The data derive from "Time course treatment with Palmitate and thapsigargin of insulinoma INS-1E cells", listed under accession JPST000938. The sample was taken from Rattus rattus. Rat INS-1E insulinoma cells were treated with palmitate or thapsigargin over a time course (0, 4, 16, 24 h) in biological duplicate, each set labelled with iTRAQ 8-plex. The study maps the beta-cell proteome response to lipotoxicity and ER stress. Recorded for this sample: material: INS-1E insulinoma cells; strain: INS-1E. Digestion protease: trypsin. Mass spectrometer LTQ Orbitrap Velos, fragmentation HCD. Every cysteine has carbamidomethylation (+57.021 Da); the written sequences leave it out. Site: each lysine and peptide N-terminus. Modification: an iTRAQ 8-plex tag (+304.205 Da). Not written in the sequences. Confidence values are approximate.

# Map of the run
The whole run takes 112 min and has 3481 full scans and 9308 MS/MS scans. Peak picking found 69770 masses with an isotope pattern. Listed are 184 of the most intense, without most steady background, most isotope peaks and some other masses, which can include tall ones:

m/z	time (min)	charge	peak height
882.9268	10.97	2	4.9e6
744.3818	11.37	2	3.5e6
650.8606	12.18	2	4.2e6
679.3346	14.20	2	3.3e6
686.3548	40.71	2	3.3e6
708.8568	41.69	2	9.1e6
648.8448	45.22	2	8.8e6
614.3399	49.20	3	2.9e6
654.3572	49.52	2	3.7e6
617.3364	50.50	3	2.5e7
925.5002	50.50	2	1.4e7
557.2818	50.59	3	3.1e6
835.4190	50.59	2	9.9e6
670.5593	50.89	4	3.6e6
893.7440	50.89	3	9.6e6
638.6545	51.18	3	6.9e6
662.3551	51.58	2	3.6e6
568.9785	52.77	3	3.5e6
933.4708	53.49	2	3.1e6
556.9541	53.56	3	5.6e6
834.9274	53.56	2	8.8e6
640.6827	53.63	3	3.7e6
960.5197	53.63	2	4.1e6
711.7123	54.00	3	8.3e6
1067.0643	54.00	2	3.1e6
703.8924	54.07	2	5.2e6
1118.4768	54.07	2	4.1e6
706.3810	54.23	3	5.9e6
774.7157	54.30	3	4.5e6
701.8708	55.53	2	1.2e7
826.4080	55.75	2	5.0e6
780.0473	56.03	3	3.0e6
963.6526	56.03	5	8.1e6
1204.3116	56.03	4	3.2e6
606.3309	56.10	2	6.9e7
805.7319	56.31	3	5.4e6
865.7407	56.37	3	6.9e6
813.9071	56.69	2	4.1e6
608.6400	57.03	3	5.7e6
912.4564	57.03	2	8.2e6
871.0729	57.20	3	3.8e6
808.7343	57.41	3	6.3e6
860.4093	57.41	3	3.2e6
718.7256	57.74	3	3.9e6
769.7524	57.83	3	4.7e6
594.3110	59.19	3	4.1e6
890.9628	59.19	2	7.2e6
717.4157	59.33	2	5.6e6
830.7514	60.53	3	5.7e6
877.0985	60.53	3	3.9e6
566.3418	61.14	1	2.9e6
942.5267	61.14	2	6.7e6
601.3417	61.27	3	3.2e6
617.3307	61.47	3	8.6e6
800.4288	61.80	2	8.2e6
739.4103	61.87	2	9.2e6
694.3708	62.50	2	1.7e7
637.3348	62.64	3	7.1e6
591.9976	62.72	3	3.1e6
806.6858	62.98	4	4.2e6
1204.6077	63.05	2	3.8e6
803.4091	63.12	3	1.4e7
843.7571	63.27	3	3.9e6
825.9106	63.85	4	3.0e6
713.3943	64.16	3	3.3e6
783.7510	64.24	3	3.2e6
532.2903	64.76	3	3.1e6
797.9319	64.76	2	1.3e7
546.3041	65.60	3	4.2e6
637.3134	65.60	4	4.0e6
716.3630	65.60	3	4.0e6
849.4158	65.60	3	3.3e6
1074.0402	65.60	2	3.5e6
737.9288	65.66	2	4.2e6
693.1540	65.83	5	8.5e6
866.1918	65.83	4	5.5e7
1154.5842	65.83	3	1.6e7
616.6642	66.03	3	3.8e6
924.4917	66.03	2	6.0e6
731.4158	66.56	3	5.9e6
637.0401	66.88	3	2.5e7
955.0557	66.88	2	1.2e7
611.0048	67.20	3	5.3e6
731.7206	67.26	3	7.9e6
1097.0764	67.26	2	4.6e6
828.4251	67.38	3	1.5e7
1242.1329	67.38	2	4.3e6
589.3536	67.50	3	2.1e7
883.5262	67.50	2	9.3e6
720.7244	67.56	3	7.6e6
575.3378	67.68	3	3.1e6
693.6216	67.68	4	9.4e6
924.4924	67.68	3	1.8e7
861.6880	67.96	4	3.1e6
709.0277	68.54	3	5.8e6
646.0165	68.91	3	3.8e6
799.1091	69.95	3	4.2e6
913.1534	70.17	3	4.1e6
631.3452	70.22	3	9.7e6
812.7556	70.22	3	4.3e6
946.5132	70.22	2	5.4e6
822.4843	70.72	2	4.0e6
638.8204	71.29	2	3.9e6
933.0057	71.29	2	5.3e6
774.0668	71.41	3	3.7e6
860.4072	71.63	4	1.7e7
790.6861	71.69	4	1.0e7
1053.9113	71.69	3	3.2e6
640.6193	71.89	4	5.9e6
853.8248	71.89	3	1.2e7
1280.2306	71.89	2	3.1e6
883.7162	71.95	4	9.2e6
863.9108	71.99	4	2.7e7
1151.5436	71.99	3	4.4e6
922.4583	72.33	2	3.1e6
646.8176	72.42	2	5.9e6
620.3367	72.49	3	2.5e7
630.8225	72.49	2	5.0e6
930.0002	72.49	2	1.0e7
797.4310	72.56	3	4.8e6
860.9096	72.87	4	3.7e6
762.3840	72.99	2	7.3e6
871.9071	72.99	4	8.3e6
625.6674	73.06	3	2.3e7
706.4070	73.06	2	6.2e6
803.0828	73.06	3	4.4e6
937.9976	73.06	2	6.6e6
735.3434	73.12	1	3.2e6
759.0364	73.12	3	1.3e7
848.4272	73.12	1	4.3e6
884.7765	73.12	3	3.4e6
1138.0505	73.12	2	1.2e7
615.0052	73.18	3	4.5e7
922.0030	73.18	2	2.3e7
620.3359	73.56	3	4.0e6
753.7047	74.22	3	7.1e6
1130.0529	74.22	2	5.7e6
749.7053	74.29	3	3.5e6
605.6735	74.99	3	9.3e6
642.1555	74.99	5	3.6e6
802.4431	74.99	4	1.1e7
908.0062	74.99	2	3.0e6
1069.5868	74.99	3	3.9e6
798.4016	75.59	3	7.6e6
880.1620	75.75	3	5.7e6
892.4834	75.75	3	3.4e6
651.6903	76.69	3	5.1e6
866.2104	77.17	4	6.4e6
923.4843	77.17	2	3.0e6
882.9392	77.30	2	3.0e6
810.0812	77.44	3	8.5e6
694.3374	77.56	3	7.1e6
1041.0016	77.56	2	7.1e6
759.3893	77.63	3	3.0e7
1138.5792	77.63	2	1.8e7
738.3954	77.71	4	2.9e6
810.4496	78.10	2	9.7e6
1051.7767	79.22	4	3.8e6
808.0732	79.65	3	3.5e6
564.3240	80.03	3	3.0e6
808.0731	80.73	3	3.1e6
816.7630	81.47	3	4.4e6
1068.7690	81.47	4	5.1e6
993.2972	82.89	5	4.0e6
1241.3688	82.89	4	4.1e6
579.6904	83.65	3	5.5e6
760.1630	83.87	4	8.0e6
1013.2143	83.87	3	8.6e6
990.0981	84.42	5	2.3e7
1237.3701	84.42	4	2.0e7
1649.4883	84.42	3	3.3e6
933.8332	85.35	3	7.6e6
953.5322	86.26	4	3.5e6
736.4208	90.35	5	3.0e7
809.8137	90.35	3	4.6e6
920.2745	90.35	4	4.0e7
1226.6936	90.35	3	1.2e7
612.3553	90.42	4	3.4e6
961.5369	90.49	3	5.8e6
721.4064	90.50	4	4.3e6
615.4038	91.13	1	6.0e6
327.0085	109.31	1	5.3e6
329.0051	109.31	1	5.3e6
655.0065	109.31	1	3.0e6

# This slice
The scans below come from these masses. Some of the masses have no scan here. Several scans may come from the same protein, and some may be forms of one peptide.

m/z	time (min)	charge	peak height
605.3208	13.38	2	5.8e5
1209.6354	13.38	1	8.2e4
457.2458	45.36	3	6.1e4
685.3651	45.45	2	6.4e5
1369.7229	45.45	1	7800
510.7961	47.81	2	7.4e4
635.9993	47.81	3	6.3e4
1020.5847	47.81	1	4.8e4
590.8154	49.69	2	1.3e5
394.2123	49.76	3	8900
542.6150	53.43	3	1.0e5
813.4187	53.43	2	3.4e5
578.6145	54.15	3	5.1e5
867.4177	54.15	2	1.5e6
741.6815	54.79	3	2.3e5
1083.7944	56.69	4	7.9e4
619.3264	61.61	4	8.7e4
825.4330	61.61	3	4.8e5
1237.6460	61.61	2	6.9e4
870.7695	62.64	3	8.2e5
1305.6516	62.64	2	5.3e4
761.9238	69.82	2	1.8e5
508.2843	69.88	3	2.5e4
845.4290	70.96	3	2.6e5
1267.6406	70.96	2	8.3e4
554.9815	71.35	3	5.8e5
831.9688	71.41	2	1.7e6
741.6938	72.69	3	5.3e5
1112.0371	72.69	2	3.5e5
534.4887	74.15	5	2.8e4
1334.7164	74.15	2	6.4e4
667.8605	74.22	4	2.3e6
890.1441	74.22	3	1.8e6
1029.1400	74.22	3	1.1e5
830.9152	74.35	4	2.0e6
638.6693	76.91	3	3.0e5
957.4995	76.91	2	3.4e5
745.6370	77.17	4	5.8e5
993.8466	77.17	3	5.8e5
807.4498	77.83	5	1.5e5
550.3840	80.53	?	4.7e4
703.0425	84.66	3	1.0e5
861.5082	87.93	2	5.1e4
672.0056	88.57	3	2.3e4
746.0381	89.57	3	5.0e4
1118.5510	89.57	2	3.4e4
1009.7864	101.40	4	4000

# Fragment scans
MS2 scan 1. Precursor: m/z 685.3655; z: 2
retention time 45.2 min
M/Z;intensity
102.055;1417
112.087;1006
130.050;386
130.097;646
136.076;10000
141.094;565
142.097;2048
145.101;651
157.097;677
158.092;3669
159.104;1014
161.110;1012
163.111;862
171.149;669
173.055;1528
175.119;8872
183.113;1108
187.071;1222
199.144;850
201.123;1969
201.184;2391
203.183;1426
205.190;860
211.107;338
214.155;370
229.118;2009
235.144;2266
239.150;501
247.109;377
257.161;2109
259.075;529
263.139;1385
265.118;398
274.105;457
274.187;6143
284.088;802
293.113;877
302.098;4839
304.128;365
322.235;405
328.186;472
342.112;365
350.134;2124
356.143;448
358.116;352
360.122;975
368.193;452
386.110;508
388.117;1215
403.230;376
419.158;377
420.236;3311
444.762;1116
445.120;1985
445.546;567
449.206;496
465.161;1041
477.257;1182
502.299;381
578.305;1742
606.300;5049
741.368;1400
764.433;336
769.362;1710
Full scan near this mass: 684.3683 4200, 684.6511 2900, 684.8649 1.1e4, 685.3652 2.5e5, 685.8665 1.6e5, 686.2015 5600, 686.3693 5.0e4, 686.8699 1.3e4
Assignment: DGEYVVEVR
Confidence: 0.99
Other possibilities: none found
Protein: Contactin-1 (Cntn1, Q63198, Rattus norvegicus)
Fragment ions:
y1	175.119
y2	274.187
y3	403.230
y4	502.299
y6	764.433
b1	420.236
b2	477.257
b3	606.300
b4	769.362
y1-NH3	158.092
y2-NH3	257.161
a3	578.305
a4	741.368
int VV-CO	171.149
int GE	187.071
int VV	199.144
int VE-CO	201.123
int VE-H2O	211.107
int VE	229.118
int YV-CO	235.144
int YV	263.139
int EY-CO	265.118
int EY	293.113
int VVE	328.186
int GEY	350.134
int GEYV	449.206
imm. E	102.055
imm. R-NH3	112.087
imm. Y	136.076

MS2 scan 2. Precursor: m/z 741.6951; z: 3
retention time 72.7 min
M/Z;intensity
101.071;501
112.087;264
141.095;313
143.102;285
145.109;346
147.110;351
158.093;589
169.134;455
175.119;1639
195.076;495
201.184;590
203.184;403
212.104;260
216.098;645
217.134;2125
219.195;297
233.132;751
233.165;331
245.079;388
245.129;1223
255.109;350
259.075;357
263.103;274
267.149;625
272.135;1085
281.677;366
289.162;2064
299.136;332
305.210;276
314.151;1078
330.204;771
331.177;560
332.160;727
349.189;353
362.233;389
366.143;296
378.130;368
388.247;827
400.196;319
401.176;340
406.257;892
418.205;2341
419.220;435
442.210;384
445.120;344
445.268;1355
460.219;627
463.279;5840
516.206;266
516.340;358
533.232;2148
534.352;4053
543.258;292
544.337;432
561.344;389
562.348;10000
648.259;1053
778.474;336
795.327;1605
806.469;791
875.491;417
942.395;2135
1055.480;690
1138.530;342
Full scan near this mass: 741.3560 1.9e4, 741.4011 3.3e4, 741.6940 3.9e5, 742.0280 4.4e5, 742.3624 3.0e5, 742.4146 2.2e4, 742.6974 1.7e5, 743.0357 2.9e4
Assignment: TGVPFSQM(ox)IFFDDENR
Confidence: 0.99
Other possibilities: none found
Protein: Magnesium-dependent phosphatase 1 (Mdp1, D4A4U3, Rattus norvegicus)
Fragment ions:
y1	175.119
y2	289.162
y3	418.205
y4	533.232
y5	648.259
y6	795.327
y7	942.395
y8	1055.480
b1	406.257
b2	463.279
b3	562.348
b5	806.469
y1-NH3	158.093
y2-NH3	272.135
y3-H2O	400.196
y3-NH3	401.176
y4-NH3	516.206
y9-CH4SO	1138.530
b2-H2O	445.268
b3-H2O	544.337
b6-H2O	875.491
a3	534.352
a5	778.474
int SQ	216.098
int PF-CO	217.134
int DE	245.079
int PF	245.129
int FD	263.103
int PFS-H2O	314.151
int PFS	332.160
int FDD	378.130
int PFSQ	460.219
imm. Q	101.071
imm. R-NH3	112.087
intact tag	305.210

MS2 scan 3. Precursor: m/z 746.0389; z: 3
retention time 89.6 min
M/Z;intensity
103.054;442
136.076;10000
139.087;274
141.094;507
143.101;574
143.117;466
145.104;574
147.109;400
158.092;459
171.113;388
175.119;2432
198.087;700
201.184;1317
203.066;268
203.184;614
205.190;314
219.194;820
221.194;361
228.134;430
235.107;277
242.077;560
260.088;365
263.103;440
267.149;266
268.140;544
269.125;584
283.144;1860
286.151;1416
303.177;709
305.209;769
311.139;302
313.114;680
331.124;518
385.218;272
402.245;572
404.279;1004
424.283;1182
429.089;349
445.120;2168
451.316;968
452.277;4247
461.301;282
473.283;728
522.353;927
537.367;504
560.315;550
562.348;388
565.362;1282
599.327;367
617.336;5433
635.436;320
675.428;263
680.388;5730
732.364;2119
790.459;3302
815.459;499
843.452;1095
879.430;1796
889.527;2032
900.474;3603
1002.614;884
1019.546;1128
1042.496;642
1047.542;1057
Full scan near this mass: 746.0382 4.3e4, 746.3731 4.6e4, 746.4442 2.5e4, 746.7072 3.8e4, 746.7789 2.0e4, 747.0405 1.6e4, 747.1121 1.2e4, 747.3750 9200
Assignment: FLDYGFFYFDGSAVQR
Confidence: 0.99
Other possibilities: none found
Protein: Synaptojanin-1 (Synj1, Q62910, Rattus norvegicus)
Fragment ions:
y1	175.119
y2	303.177
y3	402.245
y4	473.283
y5	560.315
y6	617.336
y7	732.364
y8	879.430
y9	1042.496
b1	452.277
b2	565.362
b3	680.388
b4	843.452
b5	900.474
b6	1047.542
y1-NH3	158.092
y2-NH3	286.151
y3-NH3	385.218
y6-H2O	599.327
a1	424.283
a2	537.367
a4	815.459
a6	1019.546
int AV-CO	143.117
int AV	171.113
int VQ	228.134
int FD-CO	235.107
int DGS-H2O	242.077
int DGS	260.088
int FD	263.103
int FY-CO	283.144
int FY	311.139
int DGSA	331.124
imm. Y	136.076
intact tag	305.209

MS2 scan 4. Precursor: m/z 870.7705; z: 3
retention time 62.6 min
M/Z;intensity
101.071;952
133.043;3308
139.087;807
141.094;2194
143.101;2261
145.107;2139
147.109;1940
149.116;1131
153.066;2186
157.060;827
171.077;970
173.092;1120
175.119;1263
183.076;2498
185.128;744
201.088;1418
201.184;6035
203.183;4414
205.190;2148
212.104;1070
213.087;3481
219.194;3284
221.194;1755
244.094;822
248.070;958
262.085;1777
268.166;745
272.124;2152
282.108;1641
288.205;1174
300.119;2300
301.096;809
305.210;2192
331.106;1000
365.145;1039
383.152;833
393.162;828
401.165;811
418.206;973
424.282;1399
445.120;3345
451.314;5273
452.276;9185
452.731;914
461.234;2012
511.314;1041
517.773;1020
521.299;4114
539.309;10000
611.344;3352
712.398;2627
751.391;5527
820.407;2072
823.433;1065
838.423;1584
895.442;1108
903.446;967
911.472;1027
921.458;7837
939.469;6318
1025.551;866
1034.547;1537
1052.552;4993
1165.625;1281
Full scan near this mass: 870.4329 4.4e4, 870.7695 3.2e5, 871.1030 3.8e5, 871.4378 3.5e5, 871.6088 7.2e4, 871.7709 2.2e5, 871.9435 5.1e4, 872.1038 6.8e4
Assignment: FSPDSTLLATCSADQTCK
Confidence: 0.99
Other possibilities: none found
Protein: Target of rapamycin complex subunit LST8 (Mlst8, Q9Z2K5, Rattus norvegicus)
Fragment ions:
y1	451.314
y2	611.344
y3	712.398
b1	452.276
b2	539.309
b4	751.391
b5	838.423
b6	939.469
b7	1052.552
b8	1165.625
y4-NH3	823.433
b2-H2O	521.299
b5-H2O	820.407
b6-H2O	921.458
b7-H2O	1034.547
a1	424.282
a2	511.314
a6	911.472
int AT	173.092
int LA	185.128
int PD	213.087
int DQ	244.094
int CS	248.070
int TC	262.085
int SPD-H2O	282.108
int SPD	300.119
int PDST	401.165
imm. Q	101.071
imm. C(cam)	133.043
intact tag	305.210

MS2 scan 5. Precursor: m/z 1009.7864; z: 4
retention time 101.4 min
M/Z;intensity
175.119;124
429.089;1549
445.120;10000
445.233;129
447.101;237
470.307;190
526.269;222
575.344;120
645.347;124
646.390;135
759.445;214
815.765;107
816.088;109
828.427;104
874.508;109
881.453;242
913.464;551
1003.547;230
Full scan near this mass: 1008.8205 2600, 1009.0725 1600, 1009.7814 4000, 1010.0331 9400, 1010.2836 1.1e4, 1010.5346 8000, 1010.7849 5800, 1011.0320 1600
Assignment: no peptide assigned

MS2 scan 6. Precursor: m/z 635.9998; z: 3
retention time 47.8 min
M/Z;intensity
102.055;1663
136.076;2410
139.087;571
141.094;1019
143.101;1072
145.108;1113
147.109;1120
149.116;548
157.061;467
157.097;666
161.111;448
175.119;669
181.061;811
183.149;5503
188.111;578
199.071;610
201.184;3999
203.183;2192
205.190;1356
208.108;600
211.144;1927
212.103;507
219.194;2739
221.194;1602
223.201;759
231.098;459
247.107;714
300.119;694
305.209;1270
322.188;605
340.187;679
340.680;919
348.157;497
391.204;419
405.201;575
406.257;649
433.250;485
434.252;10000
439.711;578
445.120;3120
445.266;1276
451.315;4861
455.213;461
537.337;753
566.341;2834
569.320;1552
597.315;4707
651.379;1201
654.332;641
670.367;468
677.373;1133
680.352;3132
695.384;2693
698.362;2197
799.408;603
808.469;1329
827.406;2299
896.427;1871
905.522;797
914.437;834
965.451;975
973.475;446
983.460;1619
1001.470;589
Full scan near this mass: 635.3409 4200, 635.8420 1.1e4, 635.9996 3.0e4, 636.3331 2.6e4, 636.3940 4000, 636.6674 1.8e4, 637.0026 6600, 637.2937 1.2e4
Assignment: EYTESSPLEDK
Confidence: 0.99
Other possibilities: none found
Protein: Vacuolar protein sorting 13 homolog A (Vps13a, A0A8I5ZVN0, Rattus norvegicus)
Fragment ions:
y1	451.315
y2	566.341
y3	695.384
y4	808.469
y5	905.522
b1	434.252
b2	597.315
b3	698.362
b4	827.406
b5	914.437
b6	1001.470
y3-H2O	677.373
b3-H2O	680.352
b5-H2O	896.427
b6-H2O	983.460
a1	406.257
a2	569.320
a3	670.367
a4	799.408
a6	973.475
int PL-CO	183.149
int PL	211.144
int TE	231.098
int PLE	340.187
int PLED	455.213
imm. E	102.055
imm. Y	136.076
intact tag	305.209

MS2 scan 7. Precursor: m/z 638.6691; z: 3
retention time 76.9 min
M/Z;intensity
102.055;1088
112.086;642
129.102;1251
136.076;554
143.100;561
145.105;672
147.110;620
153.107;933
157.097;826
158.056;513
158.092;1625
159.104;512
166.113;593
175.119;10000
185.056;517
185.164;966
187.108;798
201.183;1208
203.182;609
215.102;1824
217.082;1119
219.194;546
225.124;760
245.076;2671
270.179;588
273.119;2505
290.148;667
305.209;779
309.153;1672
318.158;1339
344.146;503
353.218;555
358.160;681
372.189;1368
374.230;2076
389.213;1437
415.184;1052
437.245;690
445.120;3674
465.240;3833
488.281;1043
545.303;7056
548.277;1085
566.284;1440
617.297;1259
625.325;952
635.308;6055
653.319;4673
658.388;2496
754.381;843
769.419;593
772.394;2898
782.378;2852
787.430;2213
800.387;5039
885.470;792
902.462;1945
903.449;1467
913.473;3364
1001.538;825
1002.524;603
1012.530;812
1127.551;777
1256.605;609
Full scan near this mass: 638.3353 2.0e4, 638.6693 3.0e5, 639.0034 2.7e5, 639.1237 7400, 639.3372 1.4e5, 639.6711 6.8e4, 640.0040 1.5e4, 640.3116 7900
Assignment: CTSFLVDELGVVDR
Confidence: 0.99
Other possibilities: none found
Protein: Mitofusin-2 (Mfn2, Q8R500, Rattus norvegicus)
Fragment ions:
y1	175.119
y2	290.148
y3	389.213
y4	488.281
y5	545.303
y6	658.388
y7	787.430
y8	902.462
y9	1001.538
b1	465.240
b2	566.284
b3	653.319
b4	800.387
b5	913.473
b6	1012.530
b7	1127.551
b8	1256.605
y1-NH3	158.092
y2-NH3	273.119
y3-NH3	372.189
y7-H2O	769.419
b2-H2O	548.277
b3-H2O	635.308
b4-H2O	782.378
a1	437.245
a3	625.325
a4	772.394
a5	885.470
int GV-CO	129.102
int GV	157.097
int VD-CO	187.108
int VD	215.102
int DE-CO	217.082
int DE	245.076
int LGV	270.179
int VDE	344.146
int DEL	358.160
int DELG	415.184
imm. E	102.055
imm. R-NH3	112.086
intact tag	305.209

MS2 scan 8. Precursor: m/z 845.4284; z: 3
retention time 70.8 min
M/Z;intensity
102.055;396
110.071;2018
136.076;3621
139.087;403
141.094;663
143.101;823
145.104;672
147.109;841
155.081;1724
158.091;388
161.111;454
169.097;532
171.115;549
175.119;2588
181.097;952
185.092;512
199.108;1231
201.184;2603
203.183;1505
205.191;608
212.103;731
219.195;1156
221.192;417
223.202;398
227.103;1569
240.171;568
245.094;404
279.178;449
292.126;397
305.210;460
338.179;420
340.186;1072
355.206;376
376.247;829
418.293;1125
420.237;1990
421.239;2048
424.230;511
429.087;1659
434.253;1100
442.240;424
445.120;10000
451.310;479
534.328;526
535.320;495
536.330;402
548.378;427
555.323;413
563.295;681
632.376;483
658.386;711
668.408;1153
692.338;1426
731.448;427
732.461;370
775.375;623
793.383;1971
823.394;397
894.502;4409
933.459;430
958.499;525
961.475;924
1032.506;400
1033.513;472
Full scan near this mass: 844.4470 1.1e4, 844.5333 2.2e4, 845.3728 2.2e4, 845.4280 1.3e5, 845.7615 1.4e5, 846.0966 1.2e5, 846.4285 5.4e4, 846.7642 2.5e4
Assignment: EEETPAYQGPGIPELLSPM(ox)R
Confidence: 0.90
Other possibilities: none found
Protein: Protein OS-9 (Os9, Q5RKH6, Rattus norvegicus)
Fragment ions:
y1	175.119
y8	958.499
b1	434.253
b2	563.295
b3	692.338
b4	793.383
b6	961.475
y1-NH3	158.091
y3-CH4SO	355.206
y4-CH4SO	442.240
y5-CH4SO	555.323
y6-CH4SO	668.408
y8-CH4SO	894.502
b4-H2O	775.375
int GPG	212.103
int IPE	340.186
imm. E	102.055
imm. Y	136.076
intact tag	305.210

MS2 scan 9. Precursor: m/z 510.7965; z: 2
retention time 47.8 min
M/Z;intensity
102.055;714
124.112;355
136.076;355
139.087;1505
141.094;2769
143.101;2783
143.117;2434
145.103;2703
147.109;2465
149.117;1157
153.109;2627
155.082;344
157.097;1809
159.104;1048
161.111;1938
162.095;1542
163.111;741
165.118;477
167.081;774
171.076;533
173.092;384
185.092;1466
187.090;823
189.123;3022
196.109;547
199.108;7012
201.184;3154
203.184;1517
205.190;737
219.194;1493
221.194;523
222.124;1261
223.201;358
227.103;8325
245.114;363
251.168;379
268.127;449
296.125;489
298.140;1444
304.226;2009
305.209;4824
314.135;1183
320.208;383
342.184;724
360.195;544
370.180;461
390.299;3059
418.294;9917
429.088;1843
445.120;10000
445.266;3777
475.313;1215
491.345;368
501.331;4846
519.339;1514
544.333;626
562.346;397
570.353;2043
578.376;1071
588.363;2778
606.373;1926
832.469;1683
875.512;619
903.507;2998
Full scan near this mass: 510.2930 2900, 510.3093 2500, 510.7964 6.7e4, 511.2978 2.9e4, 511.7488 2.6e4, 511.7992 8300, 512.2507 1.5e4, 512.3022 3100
Assignment: ITSPEAV
Confidence: 0.99
Other possibilities: none found
Protein: Large ribosomal subunit protein bL9m (Mrpl9, Q641X9, Rattus norvegicus)
Fragment ions:
y2	189.123
b1	418.294
b2	519.339
b3	606.373
b5	832.469
b6	903.507
b2-H2O	501.331
b3-H2O	588.363
a1	390.299
a2	491.345
a3	578.376
a6	875.512
int SPE-H2O	296.125
int PEA	298.140
int SPE	314.135
imm. E	102.055
intact tag	305.209

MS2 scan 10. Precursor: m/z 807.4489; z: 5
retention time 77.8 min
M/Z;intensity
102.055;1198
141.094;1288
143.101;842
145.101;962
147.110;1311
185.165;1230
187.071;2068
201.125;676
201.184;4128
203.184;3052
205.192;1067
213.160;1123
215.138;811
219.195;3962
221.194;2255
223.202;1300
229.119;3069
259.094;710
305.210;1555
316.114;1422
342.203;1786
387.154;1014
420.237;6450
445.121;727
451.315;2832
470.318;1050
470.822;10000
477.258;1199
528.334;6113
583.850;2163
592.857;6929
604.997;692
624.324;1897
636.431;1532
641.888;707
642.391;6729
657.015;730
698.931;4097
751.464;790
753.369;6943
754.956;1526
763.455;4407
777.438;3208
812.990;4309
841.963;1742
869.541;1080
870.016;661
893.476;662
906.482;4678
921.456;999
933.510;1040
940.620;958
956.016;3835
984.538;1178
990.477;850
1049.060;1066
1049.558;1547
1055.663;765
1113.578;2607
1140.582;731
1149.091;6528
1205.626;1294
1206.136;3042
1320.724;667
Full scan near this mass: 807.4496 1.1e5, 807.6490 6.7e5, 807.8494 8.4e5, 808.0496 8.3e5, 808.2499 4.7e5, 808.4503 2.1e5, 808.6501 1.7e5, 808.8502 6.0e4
Assignment: N(deam)GFEPASLKEEVGEEAIVELVENGKK
Confidence: 0.99
Other possibilities: none found
Protein: Myosin-9 (Myh9, Q62812, Rattus norvegicus)
Fragment ions:
y1	451.315
y3++	470.822
y6++	641.888
b1	420.237
b2	477.258
b3	624.324
b4	753.369
b6	921.456
b9++	777.438
b10++	841.963
b11++	906.482
b12++	956.016
b13++	984.538
b14++	1049.060
b15++	1113.578
b16++	1149.091
b17++	1205.626
y5-NH3++	583.850
b7-H2O	990.477
b16-NH3++	1140.582
int IV-CO	185.165
int GE	187.071
int SL	201.125
int IV	213.160
int EV	229.119
int EE	259.094
int GEE	316.114
int IVE	342.203
int GEEA	387.154
imm. E	102.055
intact tag	305.210
b14++ M+1	1049.558
b17++ M+1	1206.136

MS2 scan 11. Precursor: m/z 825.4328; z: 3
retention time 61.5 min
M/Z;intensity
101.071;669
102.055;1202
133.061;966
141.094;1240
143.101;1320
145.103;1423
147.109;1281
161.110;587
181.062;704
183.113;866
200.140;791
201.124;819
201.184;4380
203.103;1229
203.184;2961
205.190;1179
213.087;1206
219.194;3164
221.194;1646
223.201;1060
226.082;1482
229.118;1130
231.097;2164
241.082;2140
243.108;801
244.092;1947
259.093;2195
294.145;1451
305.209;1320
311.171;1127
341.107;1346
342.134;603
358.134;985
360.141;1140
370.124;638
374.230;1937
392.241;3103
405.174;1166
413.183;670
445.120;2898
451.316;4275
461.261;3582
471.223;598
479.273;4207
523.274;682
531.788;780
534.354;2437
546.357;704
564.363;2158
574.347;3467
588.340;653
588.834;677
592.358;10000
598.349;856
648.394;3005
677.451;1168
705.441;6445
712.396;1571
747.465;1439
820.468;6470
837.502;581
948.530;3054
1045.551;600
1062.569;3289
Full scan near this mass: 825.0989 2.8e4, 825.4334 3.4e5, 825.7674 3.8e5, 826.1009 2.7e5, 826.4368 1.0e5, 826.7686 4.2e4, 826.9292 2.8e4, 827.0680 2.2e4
Assignment: SSLLDQNLTEEEVNM(ox)K
Confidence: 0.99
Other possibilities: none found
Protein: Dystonin (Dst, A0A8I5ZQD4, Rattus norvegicus)
Fragment ions:
y1	451.316
y2	598.349
y3	712.396
b1	392.241
b2	479.273
b3	592.358
b4	705.441
b5	820.468
b6	948.530
b7	1062.569
y2-CH4SO	534.354
y3-CH4SO	648.394
y4-CH4SO	747.465
b2-H2O	461.261
b3-H2O	574.347
b7-NH3	1045.551
a3	564.363
a4	677.451
int SL-H2O	183.113
int SL	201.124
int TE-CO	203.103
int TE-H2O	213.087
int LD	229.118
int TE	231.097
int EE-H2O	241.082
int QN	243.108
int DQ	244.092
int EE	259.093
int TEE-H2O	342.134
int DQN	358.134
int TEE	360.141
int LDQN	471.223
imm. Q	101.071
imm. E	102.055
intact tag	305.209

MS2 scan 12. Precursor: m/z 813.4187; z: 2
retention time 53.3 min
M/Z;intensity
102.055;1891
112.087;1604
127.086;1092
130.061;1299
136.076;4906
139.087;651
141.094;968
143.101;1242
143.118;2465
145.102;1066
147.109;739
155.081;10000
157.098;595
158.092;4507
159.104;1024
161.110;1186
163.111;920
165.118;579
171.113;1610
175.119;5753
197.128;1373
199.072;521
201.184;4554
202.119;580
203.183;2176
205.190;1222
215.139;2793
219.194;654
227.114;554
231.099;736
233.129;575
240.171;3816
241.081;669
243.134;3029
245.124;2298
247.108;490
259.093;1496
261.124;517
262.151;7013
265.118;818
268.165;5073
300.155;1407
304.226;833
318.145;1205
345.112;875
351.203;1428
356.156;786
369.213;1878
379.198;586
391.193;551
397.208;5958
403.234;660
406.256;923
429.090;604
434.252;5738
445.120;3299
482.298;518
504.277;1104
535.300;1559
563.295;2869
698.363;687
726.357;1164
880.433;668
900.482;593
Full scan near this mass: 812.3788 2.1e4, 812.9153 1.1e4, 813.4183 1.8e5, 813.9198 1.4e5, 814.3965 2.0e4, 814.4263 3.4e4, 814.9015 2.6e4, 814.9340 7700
Assignment: EEYPGIEIESR
Confidence: 0.99
Other possibilities: none found
Protein: Migration and invasion enhancer 1 (Mien1, D3ZSU7, Rattus norvegicus)
Fragment ions:
y1	175.119
y2	262.151
y3	391.193
y4	504.277
y8	900.482
b1	434.252
b2	563.295
b3	726.357
b5	880.433
y1-NH3	158.092
y2-NH3	245.124
a1	406.256
a2	535.300
a3	698.363
int PGI	268.165
int GIE	300.155
int YPG	318.145
int PGIE	397.208
imm. E	102.055
imm. R-NH3	112.087
imm. Y	136.076

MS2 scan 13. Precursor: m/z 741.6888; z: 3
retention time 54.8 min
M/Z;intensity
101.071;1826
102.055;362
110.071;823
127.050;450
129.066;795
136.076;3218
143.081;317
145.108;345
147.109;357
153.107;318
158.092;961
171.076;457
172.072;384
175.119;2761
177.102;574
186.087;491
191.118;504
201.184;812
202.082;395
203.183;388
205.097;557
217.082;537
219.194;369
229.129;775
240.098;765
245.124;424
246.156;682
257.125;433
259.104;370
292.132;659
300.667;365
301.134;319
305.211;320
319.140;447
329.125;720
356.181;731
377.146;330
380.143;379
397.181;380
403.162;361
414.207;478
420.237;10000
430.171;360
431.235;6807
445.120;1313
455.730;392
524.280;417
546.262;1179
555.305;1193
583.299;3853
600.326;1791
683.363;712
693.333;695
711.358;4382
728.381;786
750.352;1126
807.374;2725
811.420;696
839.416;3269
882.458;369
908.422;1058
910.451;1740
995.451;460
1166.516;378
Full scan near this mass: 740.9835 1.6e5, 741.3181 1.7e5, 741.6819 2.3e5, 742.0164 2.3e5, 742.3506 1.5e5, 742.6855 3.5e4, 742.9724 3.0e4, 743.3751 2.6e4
Assignment: DYQQAFGNSTGGFDGQAR
Confidence: 0.90
Other possibilities: none found
Protein: RNA-binding protein 14 (Rbm14, M0R9Q1, Rattus norvegicus)
Fragment ions:
y1	175.119
y2	246.156
y4	431.235
y5	546.262
y6	693.333
y7	750.352
y8	807.374
y9	908.422
y10	995.451
y12	1166.516
b1	420.237
b2	583.299
b3	711.358
b4	839.416
b5	910.451
y1-NH3	158.092
y2-NH3	229.129
y4-NH3	414.207
a2	555.305
a3	683.363
a4	811.420
a5	882.458
int GN	172.072
int FG-CO	177.102
int GQ	186.087
int NS	202.082
int FG	205.097
int QQ	257.125
int GNS	259.104
int YQ	292.132
int FGN	319.140
int GGFD	377.146
imm. Q	101.071
imm. Y	136.076
intact tag	305.211

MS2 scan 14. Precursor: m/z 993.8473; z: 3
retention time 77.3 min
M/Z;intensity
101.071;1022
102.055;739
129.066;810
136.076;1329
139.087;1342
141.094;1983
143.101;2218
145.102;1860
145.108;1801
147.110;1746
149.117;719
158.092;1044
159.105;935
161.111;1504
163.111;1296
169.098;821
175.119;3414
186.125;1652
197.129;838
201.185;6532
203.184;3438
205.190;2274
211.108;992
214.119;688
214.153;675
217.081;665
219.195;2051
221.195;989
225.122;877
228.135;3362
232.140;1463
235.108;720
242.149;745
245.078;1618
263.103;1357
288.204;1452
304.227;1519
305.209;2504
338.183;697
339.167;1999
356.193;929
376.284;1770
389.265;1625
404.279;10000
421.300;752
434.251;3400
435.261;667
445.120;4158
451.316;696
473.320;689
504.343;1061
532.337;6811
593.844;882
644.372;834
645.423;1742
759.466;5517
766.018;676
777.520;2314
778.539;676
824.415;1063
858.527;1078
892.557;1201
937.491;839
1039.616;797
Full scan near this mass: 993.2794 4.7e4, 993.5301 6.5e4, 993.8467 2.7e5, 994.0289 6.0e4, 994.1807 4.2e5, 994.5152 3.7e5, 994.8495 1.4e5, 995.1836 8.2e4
Assignment: VQLNVFDEQGDEDFFDLKGR
Confidence: 0.99
Other possibilities: none found
Protein: Protein diaphanous homolog 1 (Diaph1, F1M775, Rattus norvegicus)
Fragment ions:
y1	175.119
y2	232.140
y4	777.520
y4++	389.265
y5	892.557
y6	1039.616
y7++	593.844
b1	404.279
b2	532.337
b3	645.423
b4	759.466
b5	858.527
y1-NH3	158.092
a1	376.284
a2	504.343
int QLN	356.193
imm. Q	101.071
imm. E	102.055
intact tag	305.209

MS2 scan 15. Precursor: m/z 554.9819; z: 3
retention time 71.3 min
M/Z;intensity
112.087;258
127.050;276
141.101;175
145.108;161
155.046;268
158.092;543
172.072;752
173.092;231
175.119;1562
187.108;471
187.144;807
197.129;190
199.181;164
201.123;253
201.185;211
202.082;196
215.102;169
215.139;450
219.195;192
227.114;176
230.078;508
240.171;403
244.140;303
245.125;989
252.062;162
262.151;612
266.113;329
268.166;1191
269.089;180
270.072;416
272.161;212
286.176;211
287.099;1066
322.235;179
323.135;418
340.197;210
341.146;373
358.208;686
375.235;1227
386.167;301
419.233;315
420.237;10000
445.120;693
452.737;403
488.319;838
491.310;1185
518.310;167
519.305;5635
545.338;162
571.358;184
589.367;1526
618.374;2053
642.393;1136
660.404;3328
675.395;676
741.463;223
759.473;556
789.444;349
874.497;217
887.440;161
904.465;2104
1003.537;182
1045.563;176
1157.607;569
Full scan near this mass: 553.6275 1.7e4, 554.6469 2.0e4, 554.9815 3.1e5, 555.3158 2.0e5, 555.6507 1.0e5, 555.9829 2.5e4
Assignment: DVVGNDVATILSR
Confidence: 0.99
Other possibilities: none found
Protein: Wiskott-Aldrich syndrome protein family member (Wasf2, Q5FWU0, Rattus norvegicus)
Fragment ions:
y1	175.119
y2	262.151
y3	375.235
y4	488.319
y5	589.367
y6	660.404
y7	759.473
y8	874.497
y10	1045.563
b1	420.237
b2	519.305
b3	618.374
b4	675.395
b5	789.444
b6	904.465
b7	1003.537
y1-NH3	158.092
y2-H2O	244.140
y2-NH3	245.125
y3-NH3	358.208
y5-H2O	571.358
y6-H2O	642.393
y7-H2O	741.463
b6-NH3	887.440
b9-H2O	1157.607
a2	491.310
int GN	172.072
int AT	173.092
int DV-CO	187.108
int TI-CO	187.144
int TI-H2O	197.129
int LS	201.123
int ND-CO	202.082
int DV	215.102
int TI	215.139
int ND	230.078
int ATI-H2O	268.166
int VAT	272.161
int ATI	286.176
int GND	287.099
int VGND	386.167
imm. R-NH3	112.087

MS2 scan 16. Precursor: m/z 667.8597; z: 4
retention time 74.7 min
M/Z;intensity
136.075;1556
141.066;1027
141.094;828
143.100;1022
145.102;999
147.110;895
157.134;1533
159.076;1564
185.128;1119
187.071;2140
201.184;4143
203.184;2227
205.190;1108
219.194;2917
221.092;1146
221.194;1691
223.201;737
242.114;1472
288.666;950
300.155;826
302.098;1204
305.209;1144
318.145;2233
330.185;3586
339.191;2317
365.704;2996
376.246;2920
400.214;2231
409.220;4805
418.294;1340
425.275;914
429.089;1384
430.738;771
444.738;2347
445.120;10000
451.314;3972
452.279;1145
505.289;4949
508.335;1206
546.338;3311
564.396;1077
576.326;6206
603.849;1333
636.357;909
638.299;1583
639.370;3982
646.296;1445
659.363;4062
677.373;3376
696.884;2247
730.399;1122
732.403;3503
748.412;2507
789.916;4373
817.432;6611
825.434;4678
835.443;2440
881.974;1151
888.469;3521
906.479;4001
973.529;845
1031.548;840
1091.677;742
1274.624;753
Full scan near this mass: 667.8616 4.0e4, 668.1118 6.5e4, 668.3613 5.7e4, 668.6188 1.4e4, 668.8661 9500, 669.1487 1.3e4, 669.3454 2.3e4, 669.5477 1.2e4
Assignment: AEATASALADADADLEERLK
Confidence: 0.99
Other possibilities: none found
Protein: Charged multivesicular body protein 2A (Chmp2a, A0A8I5ZY10, Rattus norvegicus)
Fragment ions:
y1	451.314
y2	564.396
y4++	425.275
y6	1091.677
y6++	546.338
y7++	603.849
y8++	639.370
y9++	696.884
y10++	732.403
y11++	789.916
y12++	825.434
y13++	881.974
b1	376.246
b2	505.289
b3	576.326
b4	677.373
b5	748.412
b6	835.443
b7	906.479
b4-H2O	659.363
b5-H2O	730.399
b6-H2O	817.432
b7-H2O	888.469
int AS-H2O	141.066
int AL-CO	157.134
int AS	159.076
int AL	185.128
int AD	187.071
int LAD	300.155
int DAD	302.098
intact tag	305.209

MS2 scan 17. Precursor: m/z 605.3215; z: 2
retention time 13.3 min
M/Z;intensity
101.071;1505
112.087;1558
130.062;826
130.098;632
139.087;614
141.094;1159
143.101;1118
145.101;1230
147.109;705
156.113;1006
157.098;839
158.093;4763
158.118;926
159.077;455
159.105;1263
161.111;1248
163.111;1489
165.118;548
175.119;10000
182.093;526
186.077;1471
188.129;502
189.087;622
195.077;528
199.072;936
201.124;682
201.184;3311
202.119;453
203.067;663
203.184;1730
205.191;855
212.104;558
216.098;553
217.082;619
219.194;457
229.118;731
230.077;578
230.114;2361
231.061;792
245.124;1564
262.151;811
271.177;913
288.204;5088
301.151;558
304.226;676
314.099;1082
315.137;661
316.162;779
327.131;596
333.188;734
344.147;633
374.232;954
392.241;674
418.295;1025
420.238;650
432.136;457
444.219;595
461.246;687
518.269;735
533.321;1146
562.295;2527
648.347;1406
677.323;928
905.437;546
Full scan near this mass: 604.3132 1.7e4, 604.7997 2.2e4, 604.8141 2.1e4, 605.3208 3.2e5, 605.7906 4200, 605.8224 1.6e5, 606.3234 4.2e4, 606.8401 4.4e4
Assignment: LDDTQASR
Confidence: 0.99
Other possibilities: none found
Protein: RCG41283, isoform CRA_a (rCG_41283, A6KND7, Rattus norvegicus)
Fragment ions:
y1	175.119
y2	262.151
y3	333.188
y4	461.246
y5	562.295
y6	677.323
b1	418.295
b2	533.321
b3	648.347
y1-NH3	158.093
y2-NH3	245.124
y3-NH3	316.162
y4-NH3	444.219
int TQA	301.151
imm. Q	101.071
imm. R-NH3	112.087

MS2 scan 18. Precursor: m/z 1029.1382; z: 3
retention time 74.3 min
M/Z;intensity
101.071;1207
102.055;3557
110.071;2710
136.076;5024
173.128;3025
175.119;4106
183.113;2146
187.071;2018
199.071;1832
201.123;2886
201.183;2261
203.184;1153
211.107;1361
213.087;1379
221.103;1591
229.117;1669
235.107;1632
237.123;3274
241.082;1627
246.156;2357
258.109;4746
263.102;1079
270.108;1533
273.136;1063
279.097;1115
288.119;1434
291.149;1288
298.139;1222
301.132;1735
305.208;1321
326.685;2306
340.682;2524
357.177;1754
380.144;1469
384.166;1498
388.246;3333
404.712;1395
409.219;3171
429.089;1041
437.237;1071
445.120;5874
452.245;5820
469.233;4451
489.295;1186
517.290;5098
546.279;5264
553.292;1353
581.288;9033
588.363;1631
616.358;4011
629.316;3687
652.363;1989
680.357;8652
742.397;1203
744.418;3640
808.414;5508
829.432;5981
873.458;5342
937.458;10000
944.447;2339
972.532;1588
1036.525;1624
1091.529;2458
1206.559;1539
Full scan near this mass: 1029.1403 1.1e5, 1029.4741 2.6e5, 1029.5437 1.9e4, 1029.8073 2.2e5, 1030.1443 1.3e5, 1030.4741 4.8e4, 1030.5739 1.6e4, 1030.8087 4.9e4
Assignment: M(ox)EVQEVESLGETYDFDSIM(ox)HYAR
Confidence: 0.90
Other possibilities: none found
Protein: Metalloendopeptidase (Bmp1, F1M798, Rattus norvegicus)
Fragment ions:
y1	175.119
y2	246.156
y3	409.219
y4	546.279
b1	452.245
b2	581.288
b3	680.357
b4	808.414
b5	937.458
b6	1036.525
y5-CH4SO	629.316
y6-CH4SO	742.397
y7-CH4SO	829.432
y8-CH4SO	944.447
y9-CH4SO	1091.529
y10-CH4SO	1206.559
b2-CH4SO	517.290
b3-CH4SO	616.358
b4-CH4SO	744.418
b5-CH4SO	873.458
b6-CH4SO	972.532
a2	553.292
a3	652.363
int GET-H2O	270.108
int GET	288.119
int EVQ	357.177
int TYD	380.144
imm. Q	101.071
imm. E	102.055
imm. H	110.071
imm. Y	136.076
intact tag	305.208

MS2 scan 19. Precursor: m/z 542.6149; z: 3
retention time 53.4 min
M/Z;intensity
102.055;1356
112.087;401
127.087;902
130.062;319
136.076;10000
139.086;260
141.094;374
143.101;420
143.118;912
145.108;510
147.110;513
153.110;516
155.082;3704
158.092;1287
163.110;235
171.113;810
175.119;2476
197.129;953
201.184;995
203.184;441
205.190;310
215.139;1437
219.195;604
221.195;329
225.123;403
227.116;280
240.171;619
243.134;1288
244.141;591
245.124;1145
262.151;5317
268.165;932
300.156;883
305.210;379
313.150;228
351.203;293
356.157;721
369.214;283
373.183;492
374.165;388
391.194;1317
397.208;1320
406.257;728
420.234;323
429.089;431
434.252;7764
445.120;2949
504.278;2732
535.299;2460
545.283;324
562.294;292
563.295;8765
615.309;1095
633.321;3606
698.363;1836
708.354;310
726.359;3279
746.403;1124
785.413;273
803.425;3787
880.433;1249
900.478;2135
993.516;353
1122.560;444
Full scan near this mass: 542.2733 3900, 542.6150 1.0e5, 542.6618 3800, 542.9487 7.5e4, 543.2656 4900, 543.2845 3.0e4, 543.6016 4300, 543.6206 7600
The same neutral mass as scan 12, at another charge and at about the same time. The peaks in common include scan 12's b2, b3, b5, y1, y2, y3, y4 and y8.
Assignment: EEYPGIEIESR
Confidence: 0.99
Other possibilities: none found
Protein: Migration and invasion enhancer 1 (Mien1, D3ZSU7, Rattus norvegicus)
Fragment ions:
y1	175.119
y2	262.151
y3	391.194
y4	504.278
y5	633.321
y6	746.403
y7	803.425
y8	900.478
b1	434.252
b2	563.295
b3	726.359
b5	880.433
b6	993.516
b7	1122.560
y1-NH3	158.092
y2-H2O	244.141
y2-NH3	245.124
y3-H2O	373.183
y3-NH3	374.165
y5-H2O	615.309
y7-H2O	785.413
b2-H2O	545.283
b3-H2O	708.354
a1	406.257
a2	535.299
a3	698.363
int PG-CO	127.087
int GI-CO	143.118
int PG	155.082
int GI	171.113
int IE-CO	215.139
int IE-H2O	225.123
int IE	243.134
int PGI	268.165
int GIE	300.156
int PGIE	397.208
imm. E	102.055
imm. R-NH3	112.087
imm. Y	136.076
intact tag	305.210

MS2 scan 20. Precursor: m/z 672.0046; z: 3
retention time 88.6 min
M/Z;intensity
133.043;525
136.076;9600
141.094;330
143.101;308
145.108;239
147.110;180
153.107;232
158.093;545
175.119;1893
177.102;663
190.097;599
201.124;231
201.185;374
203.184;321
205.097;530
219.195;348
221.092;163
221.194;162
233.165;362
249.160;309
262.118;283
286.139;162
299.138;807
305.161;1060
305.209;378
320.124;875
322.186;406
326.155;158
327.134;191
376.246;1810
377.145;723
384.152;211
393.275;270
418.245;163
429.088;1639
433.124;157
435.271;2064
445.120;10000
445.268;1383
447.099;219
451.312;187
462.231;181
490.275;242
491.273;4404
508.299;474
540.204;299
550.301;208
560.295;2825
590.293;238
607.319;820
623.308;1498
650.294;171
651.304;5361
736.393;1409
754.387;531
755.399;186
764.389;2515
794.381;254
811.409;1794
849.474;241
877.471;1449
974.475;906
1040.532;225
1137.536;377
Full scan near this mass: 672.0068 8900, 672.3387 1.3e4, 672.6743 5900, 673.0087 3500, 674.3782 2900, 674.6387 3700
Assignment: ADCILYYGFGDIFR
Confidence: 0.99
Other possibilities: none found
Protein: ATP-dependent DNA helicase Q1 (Recql, Q6AYJ1, Rattus norvegicus)
Fragment ions:
y1	175.119
y2	322.186
y3	435.271
y4	550.301
y5	607.319
y6	754.387
y7	811.409
y8	974.475
y9	1137.536
b1	376.246
b2	491.273
b3	651.304
b4	764.389
b5	877.471
b6	1040.532
y1-NH3	158.093
y2-NH3	305.161
y3-NH3	418.245
y5-NH3	590.293
y7-NH3	794.381
a3	623.308
a4	736.393
a5	849.474
int GF-CO	177.102
int GF	205.097
int YG	221.092
int GFG	262.118
int GDI	286.139
int YY-CO	299.138
int FGD	320.124
int YY	327.134
int GFGD	377.145
int YYG	384.152
imm. C(cam)	133.043
imm. Y	136.076
intact tag	305.209
y6 M+1	755.399

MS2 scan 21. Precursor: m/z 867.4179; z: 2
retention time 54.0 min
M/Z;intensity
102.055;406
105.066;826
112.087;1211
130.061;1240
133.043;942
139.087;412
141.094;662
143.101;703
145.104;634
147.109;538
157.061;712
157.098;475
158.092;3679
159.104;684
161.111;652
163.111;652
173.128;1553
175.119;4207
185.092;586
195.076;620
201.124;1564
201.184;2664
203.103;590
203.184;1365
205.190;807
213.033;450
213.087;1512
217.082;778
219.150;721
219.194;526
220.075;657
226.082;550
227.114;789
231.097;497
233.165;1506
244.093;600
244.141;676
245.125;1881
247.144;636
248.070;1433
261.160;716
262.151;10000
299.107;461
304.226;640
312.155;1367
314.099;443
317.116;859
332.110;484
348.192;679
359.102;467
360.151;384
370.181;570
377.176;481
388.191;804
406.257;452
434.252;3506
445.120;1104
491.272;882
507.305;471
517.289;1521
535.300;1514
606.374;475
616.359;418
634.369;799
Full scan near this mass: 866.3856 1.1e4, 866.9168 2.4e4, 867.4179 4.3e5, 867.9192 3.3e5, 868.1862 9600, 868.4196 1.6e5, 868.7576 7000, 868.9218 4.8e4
Assignment: ETVFLSCSEDSR
Confidence: 0.99
Other possibilities: none found
Protein: Methylosome protein WDR77 (Wdr77, Q4QR85, Rattus norvegicus)
Fragment ions:
y1	175.119
y2	262.151
y3	377.176
b1	434.252
b2	535.300
b3	634.369
y1-NH3	158.092
y2-H2O	244.141
y2-NH3	245.125
y3-NH3	360.151
b2-H2O	517.289
b3-H2O	616.359
a1	406.257
a2	507.305
a3	606.374
int TV-CO	173.128
int TV	201.124
int SE	217.082
int VF-CO	219.150
int SC-CO	220.075
int FL-CO	233.165
int VF	247.144
int SC	248.070
int FL	261.160
int SED-H2O	314.099
int SED	332.110
int TVF	348.192
imm. E	102.055
imm. R-NH3	112.087
imm. C(cam)	133.043

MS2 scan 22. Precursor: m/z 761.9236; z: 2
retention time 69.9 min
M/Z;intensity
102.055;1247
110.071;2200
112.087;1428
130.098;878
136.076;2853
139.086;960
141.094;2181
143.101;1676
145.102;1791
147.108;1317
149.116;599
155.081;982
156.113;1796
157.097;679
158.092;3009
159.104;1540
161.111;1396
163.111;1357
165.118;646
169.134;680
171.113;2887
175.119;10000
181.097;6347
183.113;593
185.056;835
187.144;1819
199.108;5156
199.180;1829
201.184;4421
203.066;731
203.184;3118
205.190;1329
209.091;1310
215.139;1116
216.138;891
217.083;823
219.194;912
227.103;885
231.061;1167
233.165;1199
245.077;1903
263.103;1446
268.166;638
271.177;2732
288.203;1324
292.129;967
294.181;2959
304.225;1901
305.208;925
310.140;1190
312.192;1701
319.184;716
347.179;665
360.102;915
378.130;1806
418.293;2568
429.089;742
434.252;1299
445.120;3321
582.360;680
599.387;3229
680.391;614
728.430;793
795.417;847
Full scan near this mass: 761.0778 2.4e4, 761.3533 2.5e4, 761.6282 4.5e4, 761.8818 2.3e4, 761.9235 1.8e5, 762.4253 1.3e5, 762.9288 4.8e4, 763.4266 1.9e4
Assignment: LFDDEPTIIR
Confidence: 0.99
Other possibilities: none found
Protein: UMP-CMP kinase 2, mitochondrial (Cmpk2, D3ZC63, Rattus norvegicus)
Fragment ions:
y1	175.119
y2	288.203
y5	599.387
y6	728.430
b1	418.293
b3	680.391
b4	795.417
y1-NH3	158.092
y2-NH3	271.177
y5-NH3	582.360
int PTI-H2O	294.181
int PTI	312.192
int DDE	360.102
int FDD	378.130
imm. E	102.055
imm. R-NH3	112.087
intact tag	305.208

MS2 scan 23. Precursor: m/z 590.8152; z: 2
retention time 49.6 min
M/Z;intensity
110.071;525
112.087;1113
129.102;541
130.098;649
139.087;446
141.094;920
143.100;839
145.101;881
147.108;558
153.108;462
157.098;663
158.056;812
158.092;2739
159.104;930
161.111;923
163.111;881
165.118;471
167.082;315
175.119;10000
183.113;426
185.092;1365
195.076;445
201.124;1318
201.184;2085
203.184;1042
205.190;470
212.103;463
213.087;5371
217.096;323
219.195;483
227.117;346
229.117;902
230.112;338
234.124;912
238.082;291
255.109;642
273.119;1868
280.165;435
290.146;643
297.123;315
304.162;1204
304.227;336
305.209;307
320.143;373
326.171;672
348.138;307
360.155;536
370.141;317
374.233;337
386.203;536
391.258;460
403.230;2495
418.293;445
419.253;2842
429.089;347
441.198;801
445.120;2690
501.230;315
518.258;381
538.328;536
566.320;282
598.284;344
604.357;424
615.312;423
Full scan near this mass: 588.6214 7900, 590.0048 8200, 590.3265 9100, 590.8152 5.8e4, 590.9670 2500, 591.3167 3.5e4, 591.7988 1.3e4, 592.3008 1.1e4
Assignment: NFPDLDR
Confidence: 0.99
Other possibilities: none found
Protein: Carboxypeptidase E (Cpe, P15087, Rattus norvegicus)
Fragment ions:
y1	175.119
y2	290.146
y3	403.230
y4	518.258
y5	615.312
b1	419.253
b2	566.320
y1-NH3	158.092
y2-NH3	273.119
y3-NH3	386.203
y4-NH3	501.230
y5-NH3	598.284
a1	391.258
a2	538.328
int PDL	326.171
int FPD	360.155
int PDLD	441.198
imm. R-NH3	112.087
intact tag	305.209

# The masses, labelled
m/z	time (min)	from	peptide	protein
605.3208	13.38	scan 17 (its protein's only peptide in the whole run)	LDDTQASR	RCG41283, isoform CRA_a (A6KND7) (rests on one peptide)
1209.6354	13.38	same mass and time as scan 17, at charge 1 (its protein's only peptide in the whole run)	LDDTQASR	RCG41283, isoform CRA_a (A6KND7) (rests on one peptide)
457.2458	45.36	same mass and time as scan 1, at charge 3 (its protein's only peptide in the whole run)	DGEYVVEVR	Cntn1 (rests on one peptide)
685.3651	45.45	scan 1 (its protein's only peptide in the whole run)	DGEYVVEVR	Cntn1 (rests on one peptide)
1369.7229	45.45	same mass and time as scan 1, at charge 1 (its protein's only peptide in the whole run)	DGEYVVEVR	Cntn1 (rests on one peptide)
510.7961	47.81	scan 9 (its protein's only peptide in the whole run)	ITSPEAV	Mrpl9 (rests on one peptide)
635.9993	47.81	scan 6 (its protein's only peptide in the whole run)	EYTESSPLEDK	Vps13a (rests on one peptide)
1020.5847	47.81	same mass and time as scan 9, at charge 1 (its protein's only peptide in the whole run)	ITSPEAV	Mrpl9 (rests on one peptide)
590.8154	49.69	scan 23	NFPDLDR	Cpe
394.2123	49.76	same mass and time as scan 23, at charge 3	NFPDLDR	Cpe
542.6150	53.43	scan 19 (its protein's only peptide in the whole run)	EEYPGIEIESR	Mien1 (rests on one peptide)
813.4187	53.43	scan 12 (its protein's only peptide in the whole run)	EEYPGIEIESR	Mien1 (rests on one peptide)
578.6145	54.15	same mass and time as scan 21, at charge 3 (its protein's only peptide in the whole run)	ETVFLSCSEDSR	Wdr77 (rests on one peptide)
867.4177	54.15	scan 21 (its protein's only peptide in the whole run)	ETVFLSCSEDSR	Wdr77 (rests on one peptide)
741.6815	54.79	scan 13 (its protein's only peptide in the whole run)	DYQQAFGNSTGGFDGQAR	Rbm14 (rests on one peptide)
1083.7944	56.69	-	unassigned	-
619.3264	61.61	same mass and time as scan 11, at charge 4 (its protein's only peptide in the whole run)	SSLLDQNLTEEEVNM(ox)K	Dst (rests on one peptide)
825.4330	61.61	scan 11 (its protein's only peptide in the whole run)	SSLLDQNLTEEEVNM(ox)K	Dst (rests on one peptide)
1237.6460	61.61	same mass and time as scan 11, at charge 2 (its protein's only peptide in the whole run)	SSLLDQNLTEEEVNM(ox)K	Dst (rests on one peptide)
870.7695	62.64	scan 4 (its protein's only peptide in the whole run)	FSPDSTLLATCSADQTCK	Mlst8 (rests on one peptide)
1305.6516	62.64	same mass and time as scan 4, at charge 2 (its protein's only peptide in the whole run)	FSPDSTLLATCSADQTCK	Mlst8 (rests on one peptide)
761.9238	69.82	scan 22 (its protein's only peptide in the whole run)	LFDDEPTIIR	Cmpk2 (rests on one peptide)
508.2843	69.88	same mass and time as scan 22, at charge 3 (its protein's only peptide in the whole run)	LFDDEPTIIR	Cmpk2 (rests on one peptide)
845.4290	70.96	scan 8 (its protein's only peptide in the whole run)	EEETPAYQGPGIPELLSPM(ox)R	Os9 (rests on one peptide)
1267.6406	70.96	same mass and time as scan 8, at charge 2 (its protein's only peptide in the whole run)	EEETPAYQGPGIPELLSPM(ox)R	Os9 (rests on one peptide)
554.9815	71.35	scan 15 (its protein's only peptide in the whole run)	DVVGNDVATILSR	Wasf2 (rests on one peptide)
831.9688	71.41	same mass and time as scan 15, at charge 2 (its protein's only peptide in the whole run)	DVVGNDVATILSR	Wasf2 (rests on one peptide)
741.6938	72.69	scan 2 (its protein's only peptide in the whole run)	TGVPFSQM(ox)IFFDDENR	Mdp1 (rests on one peptide)
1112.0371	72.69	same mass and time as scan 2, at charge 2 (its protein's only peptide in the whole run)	TGVPFSQM(ox)IFFDDENR	Mdp1 (rests on one peptide)
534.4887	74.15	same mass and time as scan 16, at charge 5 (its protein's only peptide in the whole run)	AEATASALADADADLEERLK	Chmp2a (rests on one peptide)
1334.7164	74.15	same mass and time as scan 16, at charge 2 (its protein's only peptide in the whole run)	AEATASALADADADLEERLK	Chmp2a (rests on one peptide)
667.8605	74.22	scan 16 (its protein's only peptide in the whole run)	AEATASALADADADLEERLK	Chmp2a (rests on one peptide)
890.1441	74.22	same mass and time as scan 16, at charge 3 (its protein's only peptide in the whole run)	AEATASALADADADLEERLK	Chmp2a (rests on one peptide)
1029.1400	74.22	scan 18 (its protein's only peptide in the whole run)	M(ox)EVQEVESLGETYDFDSIM(ox)HYAR	Bmp1 (rests on one peptide)
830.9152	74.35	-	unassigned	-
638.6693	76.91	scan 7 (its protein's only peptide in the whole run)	CTSFLVDELGVVDR	Mfn2 (rests on one peptide)
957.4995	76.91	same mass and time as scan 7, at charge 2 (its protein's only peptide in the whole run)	CTSFLVDELGVVDR	Mfn2 (rests on one peptide)
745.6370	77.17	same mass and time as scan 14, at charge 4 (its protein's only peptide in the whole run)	VQLNVFDEQGDEDFFDLKGR	Diaph1 (rests on one peptide)
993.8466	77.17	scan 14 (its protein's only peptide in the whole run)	VQLNVFDEQGDEDFFDLKGR	Diaph1 (rests on one peptide)
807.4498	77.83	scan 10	N(deam)GFEPASLKEEVGEEAIVELVENGKK	Myh9
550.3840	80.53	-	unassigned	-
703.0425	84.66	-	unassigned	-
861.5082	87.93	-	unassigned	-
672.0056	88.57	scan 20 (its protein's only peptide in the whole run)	ADCILYYGFGDIFR	Recql (rests on one peptide)
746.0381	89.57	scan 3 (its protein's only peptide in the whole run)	FLDYGFFYFDGSAVQR	Synj1 (rests on one peptide)
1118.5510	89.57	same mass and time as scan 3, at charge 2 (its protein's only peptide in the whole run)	FLDYGFFYFDGSAVQR	Synj1 (rests on one peptide)
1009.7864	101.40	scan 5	unassigned	-